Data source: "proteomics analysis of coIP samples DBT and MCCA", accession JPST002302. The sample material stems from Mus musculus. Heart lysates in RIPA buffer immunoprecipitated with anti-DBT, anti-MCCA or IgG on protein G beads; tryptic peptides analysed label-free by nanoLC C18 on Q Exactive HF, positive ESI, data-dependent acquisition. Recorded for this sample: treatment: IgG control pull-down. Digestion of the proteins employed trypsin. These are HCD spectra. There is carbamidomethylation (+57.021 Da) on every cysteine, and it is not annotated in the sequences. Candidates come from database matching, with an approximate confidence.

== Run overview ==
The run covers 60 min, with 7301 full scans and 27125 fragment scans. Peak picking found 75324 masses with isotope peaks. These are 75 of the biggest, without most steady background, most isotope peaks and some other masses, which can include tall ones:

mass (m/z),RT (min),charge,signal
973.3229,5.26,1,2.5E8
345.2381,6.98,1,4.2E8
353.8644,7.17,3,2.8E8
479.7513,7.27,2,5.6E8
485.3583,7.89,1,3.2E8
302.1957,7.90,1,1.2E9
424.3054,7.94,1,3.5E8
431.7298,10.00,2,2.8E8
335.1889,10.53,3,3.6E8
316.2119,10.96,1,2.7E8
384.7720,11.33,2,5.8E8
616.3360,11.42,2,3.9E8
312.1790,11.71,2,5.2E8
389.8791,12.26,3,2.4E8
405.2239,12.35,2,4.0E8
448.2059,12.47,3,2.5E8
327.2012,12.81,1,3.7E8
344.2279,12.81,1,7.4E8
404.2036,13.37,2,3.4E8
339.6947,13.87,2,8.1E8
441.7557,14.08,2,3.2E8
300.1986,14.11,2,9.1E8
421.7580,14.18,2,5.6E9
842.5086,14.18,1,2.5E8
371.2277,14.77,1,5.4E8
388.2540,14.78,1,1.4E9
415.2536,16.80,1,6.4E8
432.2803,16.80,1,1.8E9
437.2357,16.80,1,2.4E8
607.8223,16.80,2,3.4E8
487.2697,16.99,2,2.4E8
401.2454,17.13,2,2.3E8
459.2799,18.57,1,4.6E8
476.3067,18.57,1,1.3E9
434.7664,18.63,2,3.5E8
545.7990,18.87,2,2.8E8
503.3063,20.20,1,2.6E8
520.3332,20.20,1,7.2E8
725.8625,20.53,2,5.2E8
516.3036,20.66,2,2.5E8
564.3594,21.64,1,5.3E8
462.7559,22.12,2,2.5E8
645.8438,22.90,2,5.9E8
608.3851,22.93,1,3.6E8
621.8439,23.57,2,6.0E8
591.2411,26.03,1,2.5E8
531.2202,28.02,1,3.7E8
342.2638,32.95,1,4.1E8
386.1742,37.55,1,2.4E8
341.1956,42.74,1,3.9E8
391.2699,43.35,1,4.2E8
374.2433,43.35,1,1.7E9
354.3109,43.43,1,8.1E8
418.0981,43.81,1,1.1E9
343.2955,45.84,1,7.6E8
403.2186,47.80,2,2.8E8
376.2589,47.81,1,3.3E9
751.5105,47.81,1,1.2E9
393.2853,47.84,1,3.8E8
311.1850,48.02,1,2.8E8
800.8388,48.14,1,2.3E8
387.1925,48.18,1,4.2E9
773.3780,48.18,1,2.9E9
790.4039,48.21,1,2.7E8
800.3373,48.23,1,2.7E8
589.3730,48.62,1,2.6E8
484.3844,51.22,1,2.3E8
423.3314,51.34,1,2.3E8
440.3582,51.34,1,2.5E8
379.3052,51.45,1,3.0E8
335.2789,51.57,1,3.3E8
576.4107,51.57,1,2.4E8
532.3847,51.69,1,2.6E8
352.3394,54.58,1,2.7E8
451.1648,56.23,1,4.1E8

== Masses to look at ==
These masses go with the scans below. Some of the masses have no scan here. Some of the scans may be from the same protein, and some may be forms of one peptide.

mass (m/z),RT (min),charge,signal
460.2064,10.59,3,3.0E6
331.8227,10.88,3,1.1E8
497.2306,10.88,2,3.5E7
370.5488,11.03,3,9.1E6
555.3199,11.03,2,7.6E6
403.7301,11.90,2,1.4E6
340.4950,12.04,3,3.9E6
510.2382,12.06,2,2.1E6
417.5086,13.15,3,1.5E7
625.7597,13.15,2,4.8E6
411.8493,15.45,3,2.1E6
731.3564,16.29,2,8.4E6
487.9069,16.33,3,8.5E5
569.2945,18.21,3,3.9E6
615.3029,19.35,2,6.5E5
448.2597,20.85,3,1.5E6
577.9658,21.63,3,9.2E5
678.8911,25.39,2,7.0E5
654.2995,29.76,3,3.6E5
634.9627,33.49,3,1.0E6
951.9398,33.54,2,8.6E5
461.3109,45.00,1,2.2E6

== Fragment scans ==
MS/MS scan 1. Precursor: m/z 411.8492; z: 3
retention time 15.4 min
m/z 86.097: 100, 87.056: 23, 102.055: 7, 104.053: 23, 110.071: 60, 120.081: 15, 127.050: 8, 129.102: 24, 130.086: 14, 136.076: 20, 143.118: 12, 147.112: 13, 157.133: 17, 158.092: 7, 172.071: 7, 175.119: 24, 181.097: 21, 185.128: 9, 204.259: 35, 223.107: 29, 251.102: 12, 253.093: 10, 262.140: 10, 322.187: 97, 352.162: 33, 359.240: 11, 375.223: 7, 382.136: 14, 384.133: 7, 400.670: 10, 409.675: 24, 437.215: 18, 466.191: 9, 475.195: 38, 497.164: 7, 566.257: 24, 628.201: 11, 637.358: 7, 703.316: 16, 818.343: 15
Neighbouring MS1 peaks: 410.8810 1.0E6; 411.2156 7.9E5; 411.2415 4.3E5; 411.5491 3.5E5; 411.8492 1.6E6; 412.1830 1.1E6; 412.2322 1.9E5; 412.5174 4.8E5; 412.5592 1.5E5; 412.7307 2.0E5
Matches:
1. NGLMDHEDFR - confident, 99%
Assignments:
- Imm-L/I, 86.097
- a1, 87.056
- Imm-E, 102.055
- Imm-M, 104.053
- Imm-H, 110.071
- Imm-F, 120.081
- y1-NH3, 158.092
- b2, 172.071
- y1, 175.119
- int. DH, 253.093
- y2, 322.187
- y5²⁺, 352.162
- int. DHE, 382.136
- int. MDH, 384.133
- y6-H2O²⁺, 400.670
- y6²⁺, 409.675
- y3, 437.215
- y7-H2O²⁺, 466.191
- y7²⁺, 475.195
- int. DHED, 497.164
- y4, 566.257
- y5, 703.316
- y6, 818.343

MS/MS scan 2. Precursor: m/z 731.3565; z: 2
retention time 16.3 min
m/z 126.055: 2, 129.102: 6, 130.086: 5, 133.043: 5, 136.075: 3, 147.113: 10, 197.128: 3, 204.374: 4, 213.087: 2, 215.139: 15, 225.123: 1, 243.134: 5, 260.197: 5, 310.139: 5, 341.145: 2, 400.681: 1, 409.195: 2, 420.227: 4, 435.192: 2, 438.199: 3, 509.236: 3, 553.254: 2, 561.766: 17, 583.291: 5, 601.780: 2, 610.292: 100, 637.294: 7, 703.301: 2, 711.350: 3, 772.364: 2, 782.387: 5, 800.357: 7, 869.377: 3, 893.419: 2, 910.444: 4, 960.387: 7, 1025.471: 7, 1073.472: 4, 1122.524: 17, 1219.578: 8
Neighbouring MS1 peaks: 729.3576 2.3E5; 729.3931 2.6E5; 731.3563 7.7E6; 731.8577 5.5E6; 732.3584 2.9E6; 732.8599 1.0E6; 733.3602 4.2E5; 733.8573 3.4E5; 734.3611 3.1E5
Matches:
1. ELPPDQAQYCIK - confident, 99%
Assignments:
- y1-H2O, 129.102
- y1-NH3, 130.086
- Imm-C(cam), 133.043
- Imm-Y, 136.075
- y1, 147.113
- int. PD, 213.087
- a2, 215.139
- b2-H2O, 225.123
- b2, 243.134
- y2, 260.197
- int. PPD, 310.139
- int. PDQ, 341.145
- y3, 420.227
- int. PPDQ, 438.199
- int. PPDQA, 509.236
- y9-NH3²⁺, 553.254
- y9²⁺, 561.766
- y4, 583.291
- y10-NH3²⁺, 601.780
- y10²⁺, 610.292
- int. PPDQAQ, 637.294
- int. PDQAQY, 703.301
- y5, 711.350
- y6, 782.387
- y7-NH3, 893.419
- y7, 910.444
- y8, 1025.471
- y9, 1122.524
- y10, 1219.578

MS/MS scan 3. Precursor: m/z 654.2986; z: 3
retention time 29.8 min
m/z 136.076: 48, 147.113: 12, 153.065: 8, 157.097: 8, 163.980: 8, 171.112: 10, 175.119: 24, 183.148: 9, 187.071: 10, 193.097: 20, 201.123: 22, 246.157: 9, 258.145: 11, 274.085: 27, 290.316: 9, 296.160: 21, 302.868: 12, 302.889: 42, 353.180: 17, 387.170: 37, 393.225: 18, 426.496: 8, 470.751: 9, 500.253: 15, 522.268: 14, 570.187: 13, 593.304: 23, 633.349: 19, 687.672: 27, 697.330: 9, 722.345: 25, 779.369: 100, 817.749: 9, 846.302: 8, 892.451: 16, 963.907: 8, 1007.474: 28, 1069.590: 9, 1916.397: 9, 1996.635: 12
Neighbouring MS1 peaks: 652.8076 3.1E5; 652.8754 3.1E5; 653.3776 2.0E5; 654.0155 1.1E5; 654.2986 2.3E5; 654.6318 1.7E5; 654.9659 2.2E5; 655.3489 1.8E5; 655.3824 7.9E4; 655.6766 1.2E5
Matches:
1. (ac)-ACLISM(ox)GYDLGEAEFAR - fairly confident, 90%
Assignments:
- Imm-Y, 136.076
- int. LG, 171.112
- y1, 175.119
- int. GE, 187.071
- int. IS, 201.123
- y2, 246.157
- b2, 274.085
- b3, 387.170
- y3, 393.225
- b4, 500.253
- y4, 522.268
- y5, 593.304
- y6, 722.345
- y7, 779.369
- y8, 892.451
- y9, 1007.474

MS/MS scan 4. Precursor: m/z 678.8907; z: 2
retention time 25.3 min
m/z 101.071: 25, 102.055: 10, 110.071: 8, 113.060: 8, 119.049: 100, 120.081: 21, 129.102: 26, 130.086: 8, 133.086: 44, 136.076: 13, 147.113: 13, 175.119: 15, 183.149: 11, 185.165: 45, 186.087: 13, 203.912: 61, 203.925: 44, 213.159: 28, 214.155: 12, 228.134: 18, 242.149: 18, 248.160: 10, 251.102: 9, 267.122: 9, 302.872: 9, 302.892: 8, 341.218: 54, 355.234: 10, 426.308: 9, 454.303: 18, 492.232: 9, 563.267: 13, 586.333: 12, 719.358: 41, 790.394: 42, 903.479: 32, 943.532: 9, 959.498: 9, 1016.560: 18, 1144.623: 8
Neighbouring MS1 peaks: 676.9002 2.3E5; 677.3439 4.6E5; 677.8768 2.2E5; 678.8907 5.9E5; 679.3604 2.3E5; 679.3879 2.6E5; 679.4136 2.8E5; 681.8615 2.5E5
Matches:
1. IVQLLAGVADQ(deam)TK - confident, 98%
Assignments:
- Imm-Q, 101.071
- y1-H2O, 129.102
- y1-NH3, 130.086
- y1, 147.113
- a2, 185.165
- b2, 213.159
- int. AGV, 228.134
- int. LAG, 242.149
- y2, 248.160
- b3, 341.218
- int. QLL, 355.234
- a4, 426.308
- b4, 454.303
- y4, 492.232
- y5, 563.267
- y7, 719.358
- y8, 790.394
- y9, 903.479
- y10, 1016.560
- y11, 1144.623

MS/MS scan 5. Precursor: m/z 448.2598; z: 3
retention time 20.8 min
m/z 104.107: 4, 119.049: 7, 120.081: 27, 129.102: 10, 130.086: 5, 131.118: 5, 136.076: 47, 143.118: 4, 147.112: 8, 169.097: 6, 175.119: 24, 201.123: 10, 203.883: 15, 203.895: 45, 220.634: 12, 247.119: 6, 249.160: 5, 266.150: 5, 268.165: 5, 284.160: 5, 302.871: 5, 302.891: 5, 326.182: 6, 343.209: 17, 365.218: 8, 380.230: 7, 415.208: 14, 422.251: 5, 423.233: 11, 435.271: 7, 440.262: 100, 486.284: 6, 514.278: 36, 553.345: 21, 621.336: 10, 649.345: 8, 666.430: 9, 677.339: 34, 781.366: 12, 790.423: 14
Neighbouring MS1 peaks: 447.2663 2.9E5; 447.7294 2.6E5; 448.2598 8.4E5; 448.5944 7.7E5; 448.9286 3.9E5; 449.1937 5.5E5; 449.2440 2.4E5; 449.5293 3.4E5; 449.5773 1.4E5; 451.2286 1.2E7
Matches:
1. (+26)-HPPAVYVLPPAR - doubtful, 35%
2. other - leaning, 65%
Assignments:
- Imm-Y, 136.076
- int. PA, 169.097
- y1, 175.119
- y4²⁺, 220.634
- int. PPA, 266.150
- int. PAV, 268.165
- y3-NH3, 326.182
- y3, 343.209
- int. PPAV, 365.218
- y4-H2O, 422.251
- y4-NH3, 423.233
- y4, 440.262
- y5, 553.345
- b7, 790.423

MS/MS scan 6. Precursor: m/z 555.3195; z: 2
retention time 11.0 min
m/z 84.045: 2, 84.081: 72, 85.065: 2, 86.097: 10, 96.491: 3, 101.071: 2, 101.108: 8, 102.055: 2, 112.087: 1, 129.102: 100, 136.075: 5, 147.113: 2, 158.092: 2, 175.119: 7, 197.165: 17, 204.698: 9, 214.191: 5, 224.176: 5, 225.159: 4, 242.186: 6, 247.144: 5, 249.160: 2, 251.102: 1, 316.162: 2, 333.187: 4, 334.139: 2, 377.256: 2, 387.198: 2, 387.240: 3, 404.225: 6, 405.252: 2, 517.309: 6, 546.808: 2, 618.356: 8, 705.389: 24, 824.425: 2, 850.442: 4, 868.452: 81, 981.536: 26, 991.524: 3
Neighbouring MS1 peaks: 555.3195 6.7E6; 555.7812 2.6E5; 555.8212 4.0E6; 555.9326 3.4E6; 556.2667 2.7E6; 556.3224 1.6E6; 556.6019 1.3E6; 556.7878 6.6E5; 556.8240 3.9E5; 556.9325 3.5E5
Matches:
1. KIYSTLAGTR - confident, 99%
Assignments:
- Imm-K-NH3, 84.081
- Imm-L/I, 86.097
- a1, 101.108
- Imm-R-NH3, 112.087
- Imm-Y, 136.075
- y1-NH3, 158.092
- y1, 175.119
- a2, 214.191
- b2-H2O, 224.176
- b2-NH3, 225.159
- b2, 242.186
- int. YS, 251.102
- y3-NH3, 316.162
- y3, 333.187
- a3, 377.256
- y4-NH3, 387.198
- b3-H2O, 387.240
- y4, 404.225
- b3, 405.252
- y5, 517.309
- p-NH3²⁺, 546.808
- y6, 618.356
- y7, 705.389
- y8-H2O, 850.442
- y8, 868.452
- y9, 981.536

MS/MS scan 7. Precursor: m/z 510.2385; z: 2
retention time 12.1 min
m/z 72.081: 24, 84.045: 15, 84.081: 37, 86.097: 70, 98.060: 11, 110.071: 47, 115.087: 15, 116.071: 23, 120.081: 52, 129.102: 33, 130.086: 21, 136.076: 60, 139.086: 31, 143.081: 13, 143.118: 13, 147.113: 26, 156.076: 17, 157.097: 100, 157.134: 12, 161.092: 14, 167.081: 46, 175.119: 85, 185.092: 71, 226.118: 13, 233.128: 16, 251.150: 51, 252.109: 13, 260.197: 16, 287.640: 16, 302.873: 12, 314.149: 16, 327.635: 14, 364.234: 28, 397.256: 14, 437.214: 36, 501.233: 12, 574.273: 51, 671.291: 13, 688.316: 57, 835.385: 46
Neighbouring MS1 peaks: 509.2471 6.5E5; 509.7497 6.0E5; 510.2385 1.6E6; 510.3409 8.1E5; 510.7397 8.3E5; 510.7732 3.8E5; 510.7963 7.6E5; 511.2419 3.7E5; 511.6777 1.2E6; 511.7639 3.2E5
Matches:
1. (+26)-ASFNHFDR - fairly confident, 85%
2. other - doubtful, 15%
Assignments:
- b1, 98.060
- Imm-H, 110.071
- Imm-F, 120.081
- a2, 157.097
- b2-H2O, 167.081
- y1, 175.119
- b2, 185.092
- int. NH, 252.109
- y4²⁺, 287.640
- b3-H2O, 314.149
- y3, 437.214
- p-H2O²⁺, 501.233
- y4, 574.273
- y5-NH3, 671.291
- y5, 688.316
- y6, 835.385

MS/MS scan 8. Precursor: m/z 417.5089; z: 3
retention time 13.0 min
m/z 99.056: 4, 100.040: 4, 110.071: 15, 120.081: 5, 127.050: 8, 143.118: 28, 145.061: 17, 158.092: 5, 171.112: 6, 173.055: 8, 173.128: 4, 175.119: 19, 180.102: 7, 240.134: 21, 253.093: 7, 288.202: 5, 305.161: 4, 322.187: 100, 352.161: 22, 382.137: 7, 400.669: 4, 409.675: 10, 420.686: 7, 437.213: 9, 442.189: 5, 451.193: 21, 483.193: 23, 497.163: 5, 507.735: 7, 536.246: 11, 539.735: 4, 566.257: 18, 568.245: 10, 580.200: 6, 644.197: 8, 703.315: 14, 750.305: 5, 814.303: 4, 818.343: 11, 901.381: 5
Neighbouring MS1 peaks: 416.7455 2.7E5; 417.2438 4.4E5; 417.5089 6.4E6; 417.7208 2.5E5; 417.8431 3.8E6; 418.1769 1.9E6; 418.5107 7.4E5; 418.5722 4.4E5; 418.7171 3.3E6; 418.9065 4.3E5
Compared with scan 1, the neutral mass is about 16.98 Da heavier. Recurring here: that scan's y1, y2, y3, y4, y5, y5²⁺, y6 and y6²⁺.
Matches:
1. N(deam)GLM(ox)DHEDFR - confident, 99%
Assignments:
- Imm-H, 110.071
- Imm-F, 120.081
- int. GL-CO, 143.118
- a2, 145.061
- y1-NH3, 158.092
- int. GL, 171.112
- b2, 173.055
- y1, 175.119
- int. DH, 253.093
- y2-NH3, 305.161
- y2, 322.187
- y5²⁺, 352.161
- int. DHE, 382.137
- y6-H2O²⁺, 400.669
- y6²⁺, 409.675
- y3, 437.213
- y7-CH4SO²⁺, 451.193
- y7²⁺, 483.193
- int. DHED, 497.163
- y8-CH4SO²⁺, 507.735
- y9-CH4SO²⁺, 536.246
- y8²⁺, 539.735
- y4, 566.257
- y9²⁺, 568.245
- y5, 703.315
- b7-CH4SO, 750.305
- b7, 814.303
- y6, 818.343
- y7-CH4SO, 901.381

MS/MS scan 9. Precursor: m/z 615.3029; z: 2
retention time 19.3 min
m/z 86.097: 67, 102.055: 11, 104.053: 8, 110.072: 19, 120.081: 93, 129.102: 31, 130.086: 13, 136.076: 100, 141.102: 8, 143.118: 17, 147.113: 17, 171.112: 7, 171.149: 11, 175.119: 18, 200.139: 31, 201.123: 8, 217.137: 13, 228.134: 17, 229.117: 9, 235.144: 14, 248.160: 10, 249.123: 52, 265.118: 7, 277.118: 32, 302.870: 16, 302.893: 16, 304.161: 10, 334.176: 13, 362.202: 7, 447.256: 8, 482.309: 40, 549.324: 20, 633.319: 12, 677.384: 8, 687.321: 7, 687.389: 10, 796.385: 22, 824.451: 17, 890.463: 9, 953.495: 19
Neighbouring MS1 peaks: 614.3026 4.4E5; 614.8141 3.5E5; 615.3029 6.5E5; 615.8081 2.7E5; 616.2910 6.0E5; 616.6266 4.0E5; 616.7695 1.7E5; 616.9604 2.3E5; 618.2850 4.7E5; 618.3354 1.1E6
Matches:
1. FEEFQSTLTK - fairly confident, 90%
Assignments:
- Imm-L/I, 86.097
- Imm-E, 102.055
- Imm-F, 120.081
- y1-H2O, 129.102
- y1-NH3, 130.086
- y1, 147.113
- y2, 248.160
- a2, 249.123
- b2, 277.118
- y5, 549.324
- y6, 677.384
- y7, 824.451
- y8, 953.495

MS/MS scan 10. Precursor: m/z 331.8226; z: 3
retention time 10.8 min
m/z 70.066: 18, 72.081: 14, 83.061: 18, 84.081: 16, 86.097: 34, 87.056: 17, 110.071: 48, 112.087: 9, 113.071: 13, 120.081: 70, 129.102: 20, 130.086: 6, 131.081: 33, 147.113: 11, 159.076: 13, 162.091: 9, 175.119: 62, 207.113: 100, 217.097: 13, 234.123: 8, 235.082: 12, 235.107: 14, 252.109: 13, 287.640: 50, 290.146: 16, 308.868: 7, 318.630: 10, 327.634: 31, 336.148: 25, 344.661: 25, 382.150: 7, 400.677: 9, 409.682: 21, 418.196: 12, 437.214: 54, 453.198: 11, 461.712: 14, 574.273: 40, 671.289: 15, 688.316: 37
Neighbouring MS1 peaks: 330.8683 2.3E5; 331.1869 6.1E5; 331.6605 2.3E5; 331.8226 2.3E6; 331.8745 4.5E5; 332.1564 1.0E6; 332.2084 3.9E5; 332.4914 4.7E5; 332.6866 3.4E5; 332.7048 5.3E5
Compared with scan 7, the neutral mass is about 26.02 Da lighter. Recurring here: scan 7's y1, y3, y4, y4²⁺ and y5. Shifted by that mass: that scan's b2 to 159.076.
Matches:
1. ASFNHFDR - confident, 99%
Assignments:
- Imm-N, 87.056
- Imm-H, 110.071
- Imm-R-NH3, 112.087
- Imm-F, 120.081
- a2, 131.081
- b2, 159.076
- y1, 175.119
- int. SF-CO, 207.113
- int. SF-H2O, 217.097
- int. SF, 235.107
- int. NH, 252.109
- y4²⁺, 287.640
- y2, 290.146
- y5-NH3²⁺, 336.148
- y5²⁺, 344.661
- y6-NH3²⁺, 409.682
- y6²⁺, 418.196
- y3, 437.214
- y7-NH3²⁺, 453.198
- y7²⁺, 461.712
- y4, 574.273
- y5-NH3, 671.289
- y5, 688.316

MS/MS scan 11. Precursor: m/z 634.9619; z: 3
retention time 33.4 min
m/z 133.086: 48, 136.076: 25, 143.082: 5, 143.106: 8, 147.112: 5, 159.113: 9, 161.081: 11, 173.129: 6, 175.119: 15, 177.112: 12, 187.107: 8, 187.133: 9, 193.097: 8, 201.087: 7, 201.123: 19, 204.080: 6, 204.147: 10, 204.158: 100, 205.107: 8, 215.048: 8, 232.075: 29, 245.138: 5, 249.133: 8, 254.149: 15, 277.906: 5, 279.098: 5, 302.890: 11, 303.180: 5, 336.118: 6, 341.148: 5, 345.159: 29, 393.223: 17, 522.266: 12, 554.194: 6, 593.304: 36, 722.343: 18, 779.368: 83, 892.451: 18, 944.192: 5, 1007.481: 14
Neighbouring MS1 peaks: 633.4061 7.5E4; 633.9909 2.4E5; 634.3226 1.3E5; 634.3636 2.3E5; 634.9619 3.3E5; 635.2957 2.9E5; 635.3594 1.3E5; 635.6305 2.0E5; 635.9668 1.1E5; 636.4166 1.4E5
Relative to scan 3, the neutral mass is about 58.01 Da lighter. Shared peaks include that scan's y1, y3, y4, y5, y6, y7, y8 and y9.
Matches:
1. ACLISMGYDLGEAEFAR - confident, 99%
Assignments:
- Imm-Y, 136.076
- int. IS-CO, 173.129
- y1, 175.119
- int. EA, 201.087
- int. IS, 201.123
- a2, 204.080
- b2, 232.075
- int. YD, 279.098
- int. GYD, 336.118
- b3, 345.159
- y3, 393.223
- y4, 522.266
- y5, 593.304
- y6, 722.343
- y7, 779.368
- y8, 892.451
- y9, 1007.481

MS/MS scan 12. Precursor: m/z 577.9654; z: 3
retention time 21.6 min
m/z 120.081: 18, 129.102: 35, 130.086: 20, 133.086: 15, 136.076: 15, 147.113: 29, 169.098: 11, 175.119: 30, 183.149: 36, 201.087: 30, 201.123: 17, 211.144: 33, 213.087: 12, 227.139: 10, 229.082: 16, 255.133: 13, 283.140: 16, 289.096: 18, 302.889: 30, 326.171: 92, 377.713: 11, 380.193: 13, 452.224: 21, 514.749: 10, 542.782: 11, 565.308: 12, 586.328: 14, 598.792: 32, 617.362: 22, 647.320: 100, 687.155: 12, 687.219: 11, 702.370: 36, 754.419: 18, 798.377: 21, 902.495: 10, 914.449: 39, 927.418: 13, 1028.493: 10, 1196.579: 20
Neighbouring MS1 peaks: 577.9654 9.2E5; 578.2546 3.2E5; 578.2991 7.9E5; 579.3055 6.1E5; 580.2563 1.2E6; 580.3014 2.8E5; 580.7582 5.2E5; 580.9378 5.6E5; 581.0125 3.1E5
Matches:
1. (+26)-IADLPPANPDHIGGYR - fairly confident, 85%
2. other - doubtful, 15%
Assignments:
- Imm-Y, 136.076
- int. PA, 169.098
- y1, 175.119
- a2, 183.149
- b2, 211.144
- int. PD, 213.087
- int. PAN, 283.140
- b3, 326.171
- int. PPAN, 380.193
- y4, 452.224
- y9²⁺, 514.749
- y5, 565.308
- y11²⁺, 598.792
- y12²⁺, 647.320
- y6, 702.370
- y8, 914.449
- y9, 1028.493
- y11, 1196.579

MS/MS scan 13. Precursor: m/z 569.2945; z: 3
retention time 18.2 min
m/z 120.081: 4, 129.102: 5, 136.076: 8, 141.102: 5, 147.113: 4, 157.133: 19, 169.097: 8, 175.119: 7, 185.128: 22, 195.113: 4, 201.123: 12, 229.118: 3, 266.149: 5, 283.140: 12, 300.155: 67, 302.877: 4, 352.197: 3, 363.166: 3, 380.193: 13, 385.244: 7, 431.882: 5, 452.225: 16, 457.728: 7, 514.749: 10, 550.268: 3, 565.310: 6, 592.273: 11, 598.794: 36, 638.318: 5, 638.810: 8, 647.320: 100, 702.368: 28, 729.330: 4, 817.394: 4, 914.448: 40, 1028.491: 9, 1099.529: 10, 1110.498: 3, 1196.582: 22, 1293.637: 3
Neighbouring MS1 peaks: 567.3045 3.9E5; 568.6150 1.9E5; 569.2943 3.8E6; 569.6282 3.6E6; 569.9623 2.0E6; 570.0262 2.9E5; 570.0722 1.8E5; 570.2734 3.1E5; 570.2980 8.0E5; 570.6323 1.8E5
Compared with scan 12, the neutral mass is about 26.01 Da lighter. The peaks in common include scan 12's y5, y6, y8, y9, y9²⁺, y11, y11²⁺ and y12²⁺. Moved by the same mass: scan 12's b2 to 185.128, b3 to 300.155.
Matches:
1. IADLPPANPDHIGGYR - confident, 99%
Assignments:
- Imm-Y, 136.076
- int. PA-CO, 141.102
- a2, 157.133
- int. PA, 169.097
- y1, 175.119
- b2, 185.128
- int. PP, 195.113
- int. DL-CO, 201.123
- int. DL, 229.118
- int. PPA, 266.149
- int. PAN, 283.140
- b3, 300.155
- int. PPAN, 380.193
- y4, 452.225
- y8²⁺, 457.728
- y9²⁺, 514.749
- y10²⁺, 550.268
- y5, 565.310
- int. PPANPD, 592.273
- y11²⁺, 598.794
- y12-H2O²⁺, 638.318
- y12-NH3²⁺, 638.810
- y12²⁺, 647.320
- y6, 702.368
- y7, 817.394
- y8, 914.448
- y9, 1028.491
- y10, 1099.529
- y11, 1196.582
- y12, 1293.637

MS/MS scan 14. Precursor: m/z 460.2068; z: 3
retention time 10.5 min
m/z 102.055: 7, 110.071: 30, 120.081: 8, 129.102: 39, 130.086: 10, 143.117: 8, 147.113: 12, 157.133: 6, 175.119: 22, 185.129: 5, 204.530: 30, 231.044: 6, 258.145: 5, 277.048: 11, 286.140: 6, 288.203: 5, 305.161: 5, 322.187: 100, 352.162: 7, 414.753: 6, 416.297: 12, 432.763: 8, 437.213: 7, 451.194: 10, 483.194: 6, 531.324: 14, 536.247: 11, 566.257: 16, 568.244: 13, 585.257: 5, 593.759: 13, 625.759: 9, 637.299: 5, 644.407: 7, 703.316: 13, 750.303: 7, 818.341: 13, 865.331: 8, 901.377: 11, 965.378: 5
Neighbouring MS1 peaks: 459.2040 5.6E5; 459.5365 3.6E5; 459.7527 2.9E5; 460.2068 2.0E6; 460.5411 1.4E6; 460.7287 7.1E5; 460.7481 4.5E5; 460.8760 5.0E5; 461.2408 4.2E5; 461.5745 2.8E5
Against scan 8, the neutral mass is about 128.09 Da heavier. Shared peaks include that scan's y2, y3, y4, y5, y5²⁺, y6, y7²⁺ and y9²⁺.
Matches:
1. KN(deam)GLM(ox)DHEDFR - confident, 99%
Assignments:
- Imm-E, 102.055
- Imm-H, 110.071
- Imm-F, 120.081
- y1, 175.119
- int. N(deam)GL, 286.140
- y2-NH3, 305.161
- y2, 322.187
- y5²⁺, 352.162
- y3, 437.213
- y7-CH4SO²⁺, 451.194
- y7²⁺, 483.194
- y9-CH4SO²⁺, 536.247
- y4, 566.257
- y9²⁺, 568.244
- y10-CH4SO²⁺, 593.759
- y10²⁺, 625.759
- y5, 703.316
- y6, 818.341
- y7-CH4SO, 901.377
- y7, 965.378

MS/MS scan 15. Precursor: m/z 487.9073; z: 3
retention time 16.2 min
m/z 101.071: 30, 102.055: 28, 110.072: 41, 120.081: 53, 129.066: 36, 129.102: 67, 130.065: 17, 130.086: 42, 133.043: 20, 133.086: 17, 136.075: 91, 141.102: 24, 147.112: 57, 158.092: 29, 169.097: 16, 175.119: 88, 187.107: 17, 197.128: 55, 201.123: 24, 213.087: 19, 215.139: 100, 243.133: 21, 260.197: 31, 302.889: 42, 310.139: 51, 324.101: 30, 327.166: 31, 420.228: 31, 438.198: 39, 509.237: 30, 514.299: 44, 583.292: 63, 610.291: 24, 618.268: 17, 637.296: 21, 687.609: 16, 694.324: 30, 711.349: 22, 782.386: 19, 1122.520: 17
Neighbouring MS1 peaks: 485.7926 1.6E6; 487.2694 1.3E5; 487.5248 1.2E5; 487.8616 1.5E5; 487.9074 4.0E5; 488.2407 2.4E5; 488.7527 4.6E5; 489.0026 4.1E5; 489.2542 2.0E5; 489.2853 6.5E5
Same neutral mass as scan 2, in a different charge state and at about the same time. The peaks in common include scan 2's y1, y2, y3, y4, y5, y6, y9 and y10²⁺.
Matches:
1. ELPPDQAQYCIK - confident, 99%
Assignments:
- Imm-Q, 101.071
- a1, 102.055
- y1-H2O, 129.102
- y1-NH3, 130.086
- Imm-C(cam), 133.043
- Imm-Y, 136.075
- y1, 147.112
- a2, 215.139
- b2, 243.133
- y2, 260.197
- int. PPD, 310.139
- y3, 420.228
- int. PPDQ, 438.198
- int. PPDQA, 509.237
- y4, 583.292
- y10²⁺, 610.291
- int. PPDQAQ, 637.296
- y5-NH3, 694.324
- y5, 711.349
- y6, 782.386
- y9, 1122.520

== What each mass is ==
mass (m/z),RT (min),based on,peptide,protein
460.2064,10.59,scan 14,KN(deam)GLM(ox)DHEDFR,Actn2
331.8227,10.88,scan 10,ASFNHFDR,Actn2 (or a close relative)
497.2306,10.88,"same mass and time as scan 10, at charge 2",ASFNHFDR,Actn2 (or a close relative)
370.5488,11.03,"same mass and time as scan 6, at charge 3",KIYSTLAGTR,Slc25a12
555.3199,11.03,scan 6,KIYSTLAGTR,Slc25a12
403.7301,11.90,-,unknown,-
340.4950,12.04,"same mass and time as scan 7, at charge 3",(+26)-ASFNHFDR,Actn2 (or a close relative)
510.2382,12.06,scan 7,(+26)-ASFNHFDR,Actn2 (or a close relative)
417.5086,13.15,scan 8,N(deam)GLM(ox)DHEDFR,Actn2
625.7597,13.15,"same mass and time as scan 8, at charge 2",N(deam)GLM(ox)DHEDFR,Actn2
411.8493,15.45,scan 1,NGLMDHEDFR,Actn2
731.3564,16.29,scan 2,ELPPDQAQYCIK,Actn2
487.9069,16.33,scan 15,ELPPDQAQYCIK,Actn2
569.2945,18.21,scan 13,IADLPPANPDHIGGYR,Slc25a12
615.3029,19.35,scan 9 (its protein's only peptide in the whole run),FEEFQSTLTK,Txlnb (rests on one peptide)
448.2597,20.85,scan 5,(+26)-HPPAVYVLPPAR (only a guess),-
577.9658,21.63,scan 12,(+26)-IADLPPANPDHIGGYR,Slc25a12
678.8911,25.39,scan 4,IVQLLAGVADQ(deam)TK,Slc25a12
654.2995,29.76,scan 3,(ac)-ACLISM(ox)GYDLGEAEFAR,Actn2
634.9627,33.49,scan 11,ACLISMGYDLGEAEFAR,Actn2
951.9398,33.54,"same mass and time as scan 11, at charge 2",ACLISMGYDLGEAEFAR,Actn2
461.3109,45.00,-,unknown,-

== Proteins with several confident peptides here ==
- Scans 1, 2, 3, 7, 8, 10, 11, 14 and 15: 5 peptides of Alpha-actinin-2 (Actn2, Q9JI91). These scans cover residues 760-767, 769-796 and 853-864 of its 894 residues. 1 of the peptides could also come from a close relative.
- Scans 4, 6, 12 and 13: 3 peptides of Electrogenic aspartate/glutamate antiporter SLC25A12, mitochondrial (Slc25a12, Q8BH59). These scans cover residues 56-68, 234-243 and 625-640 of its 677 residues.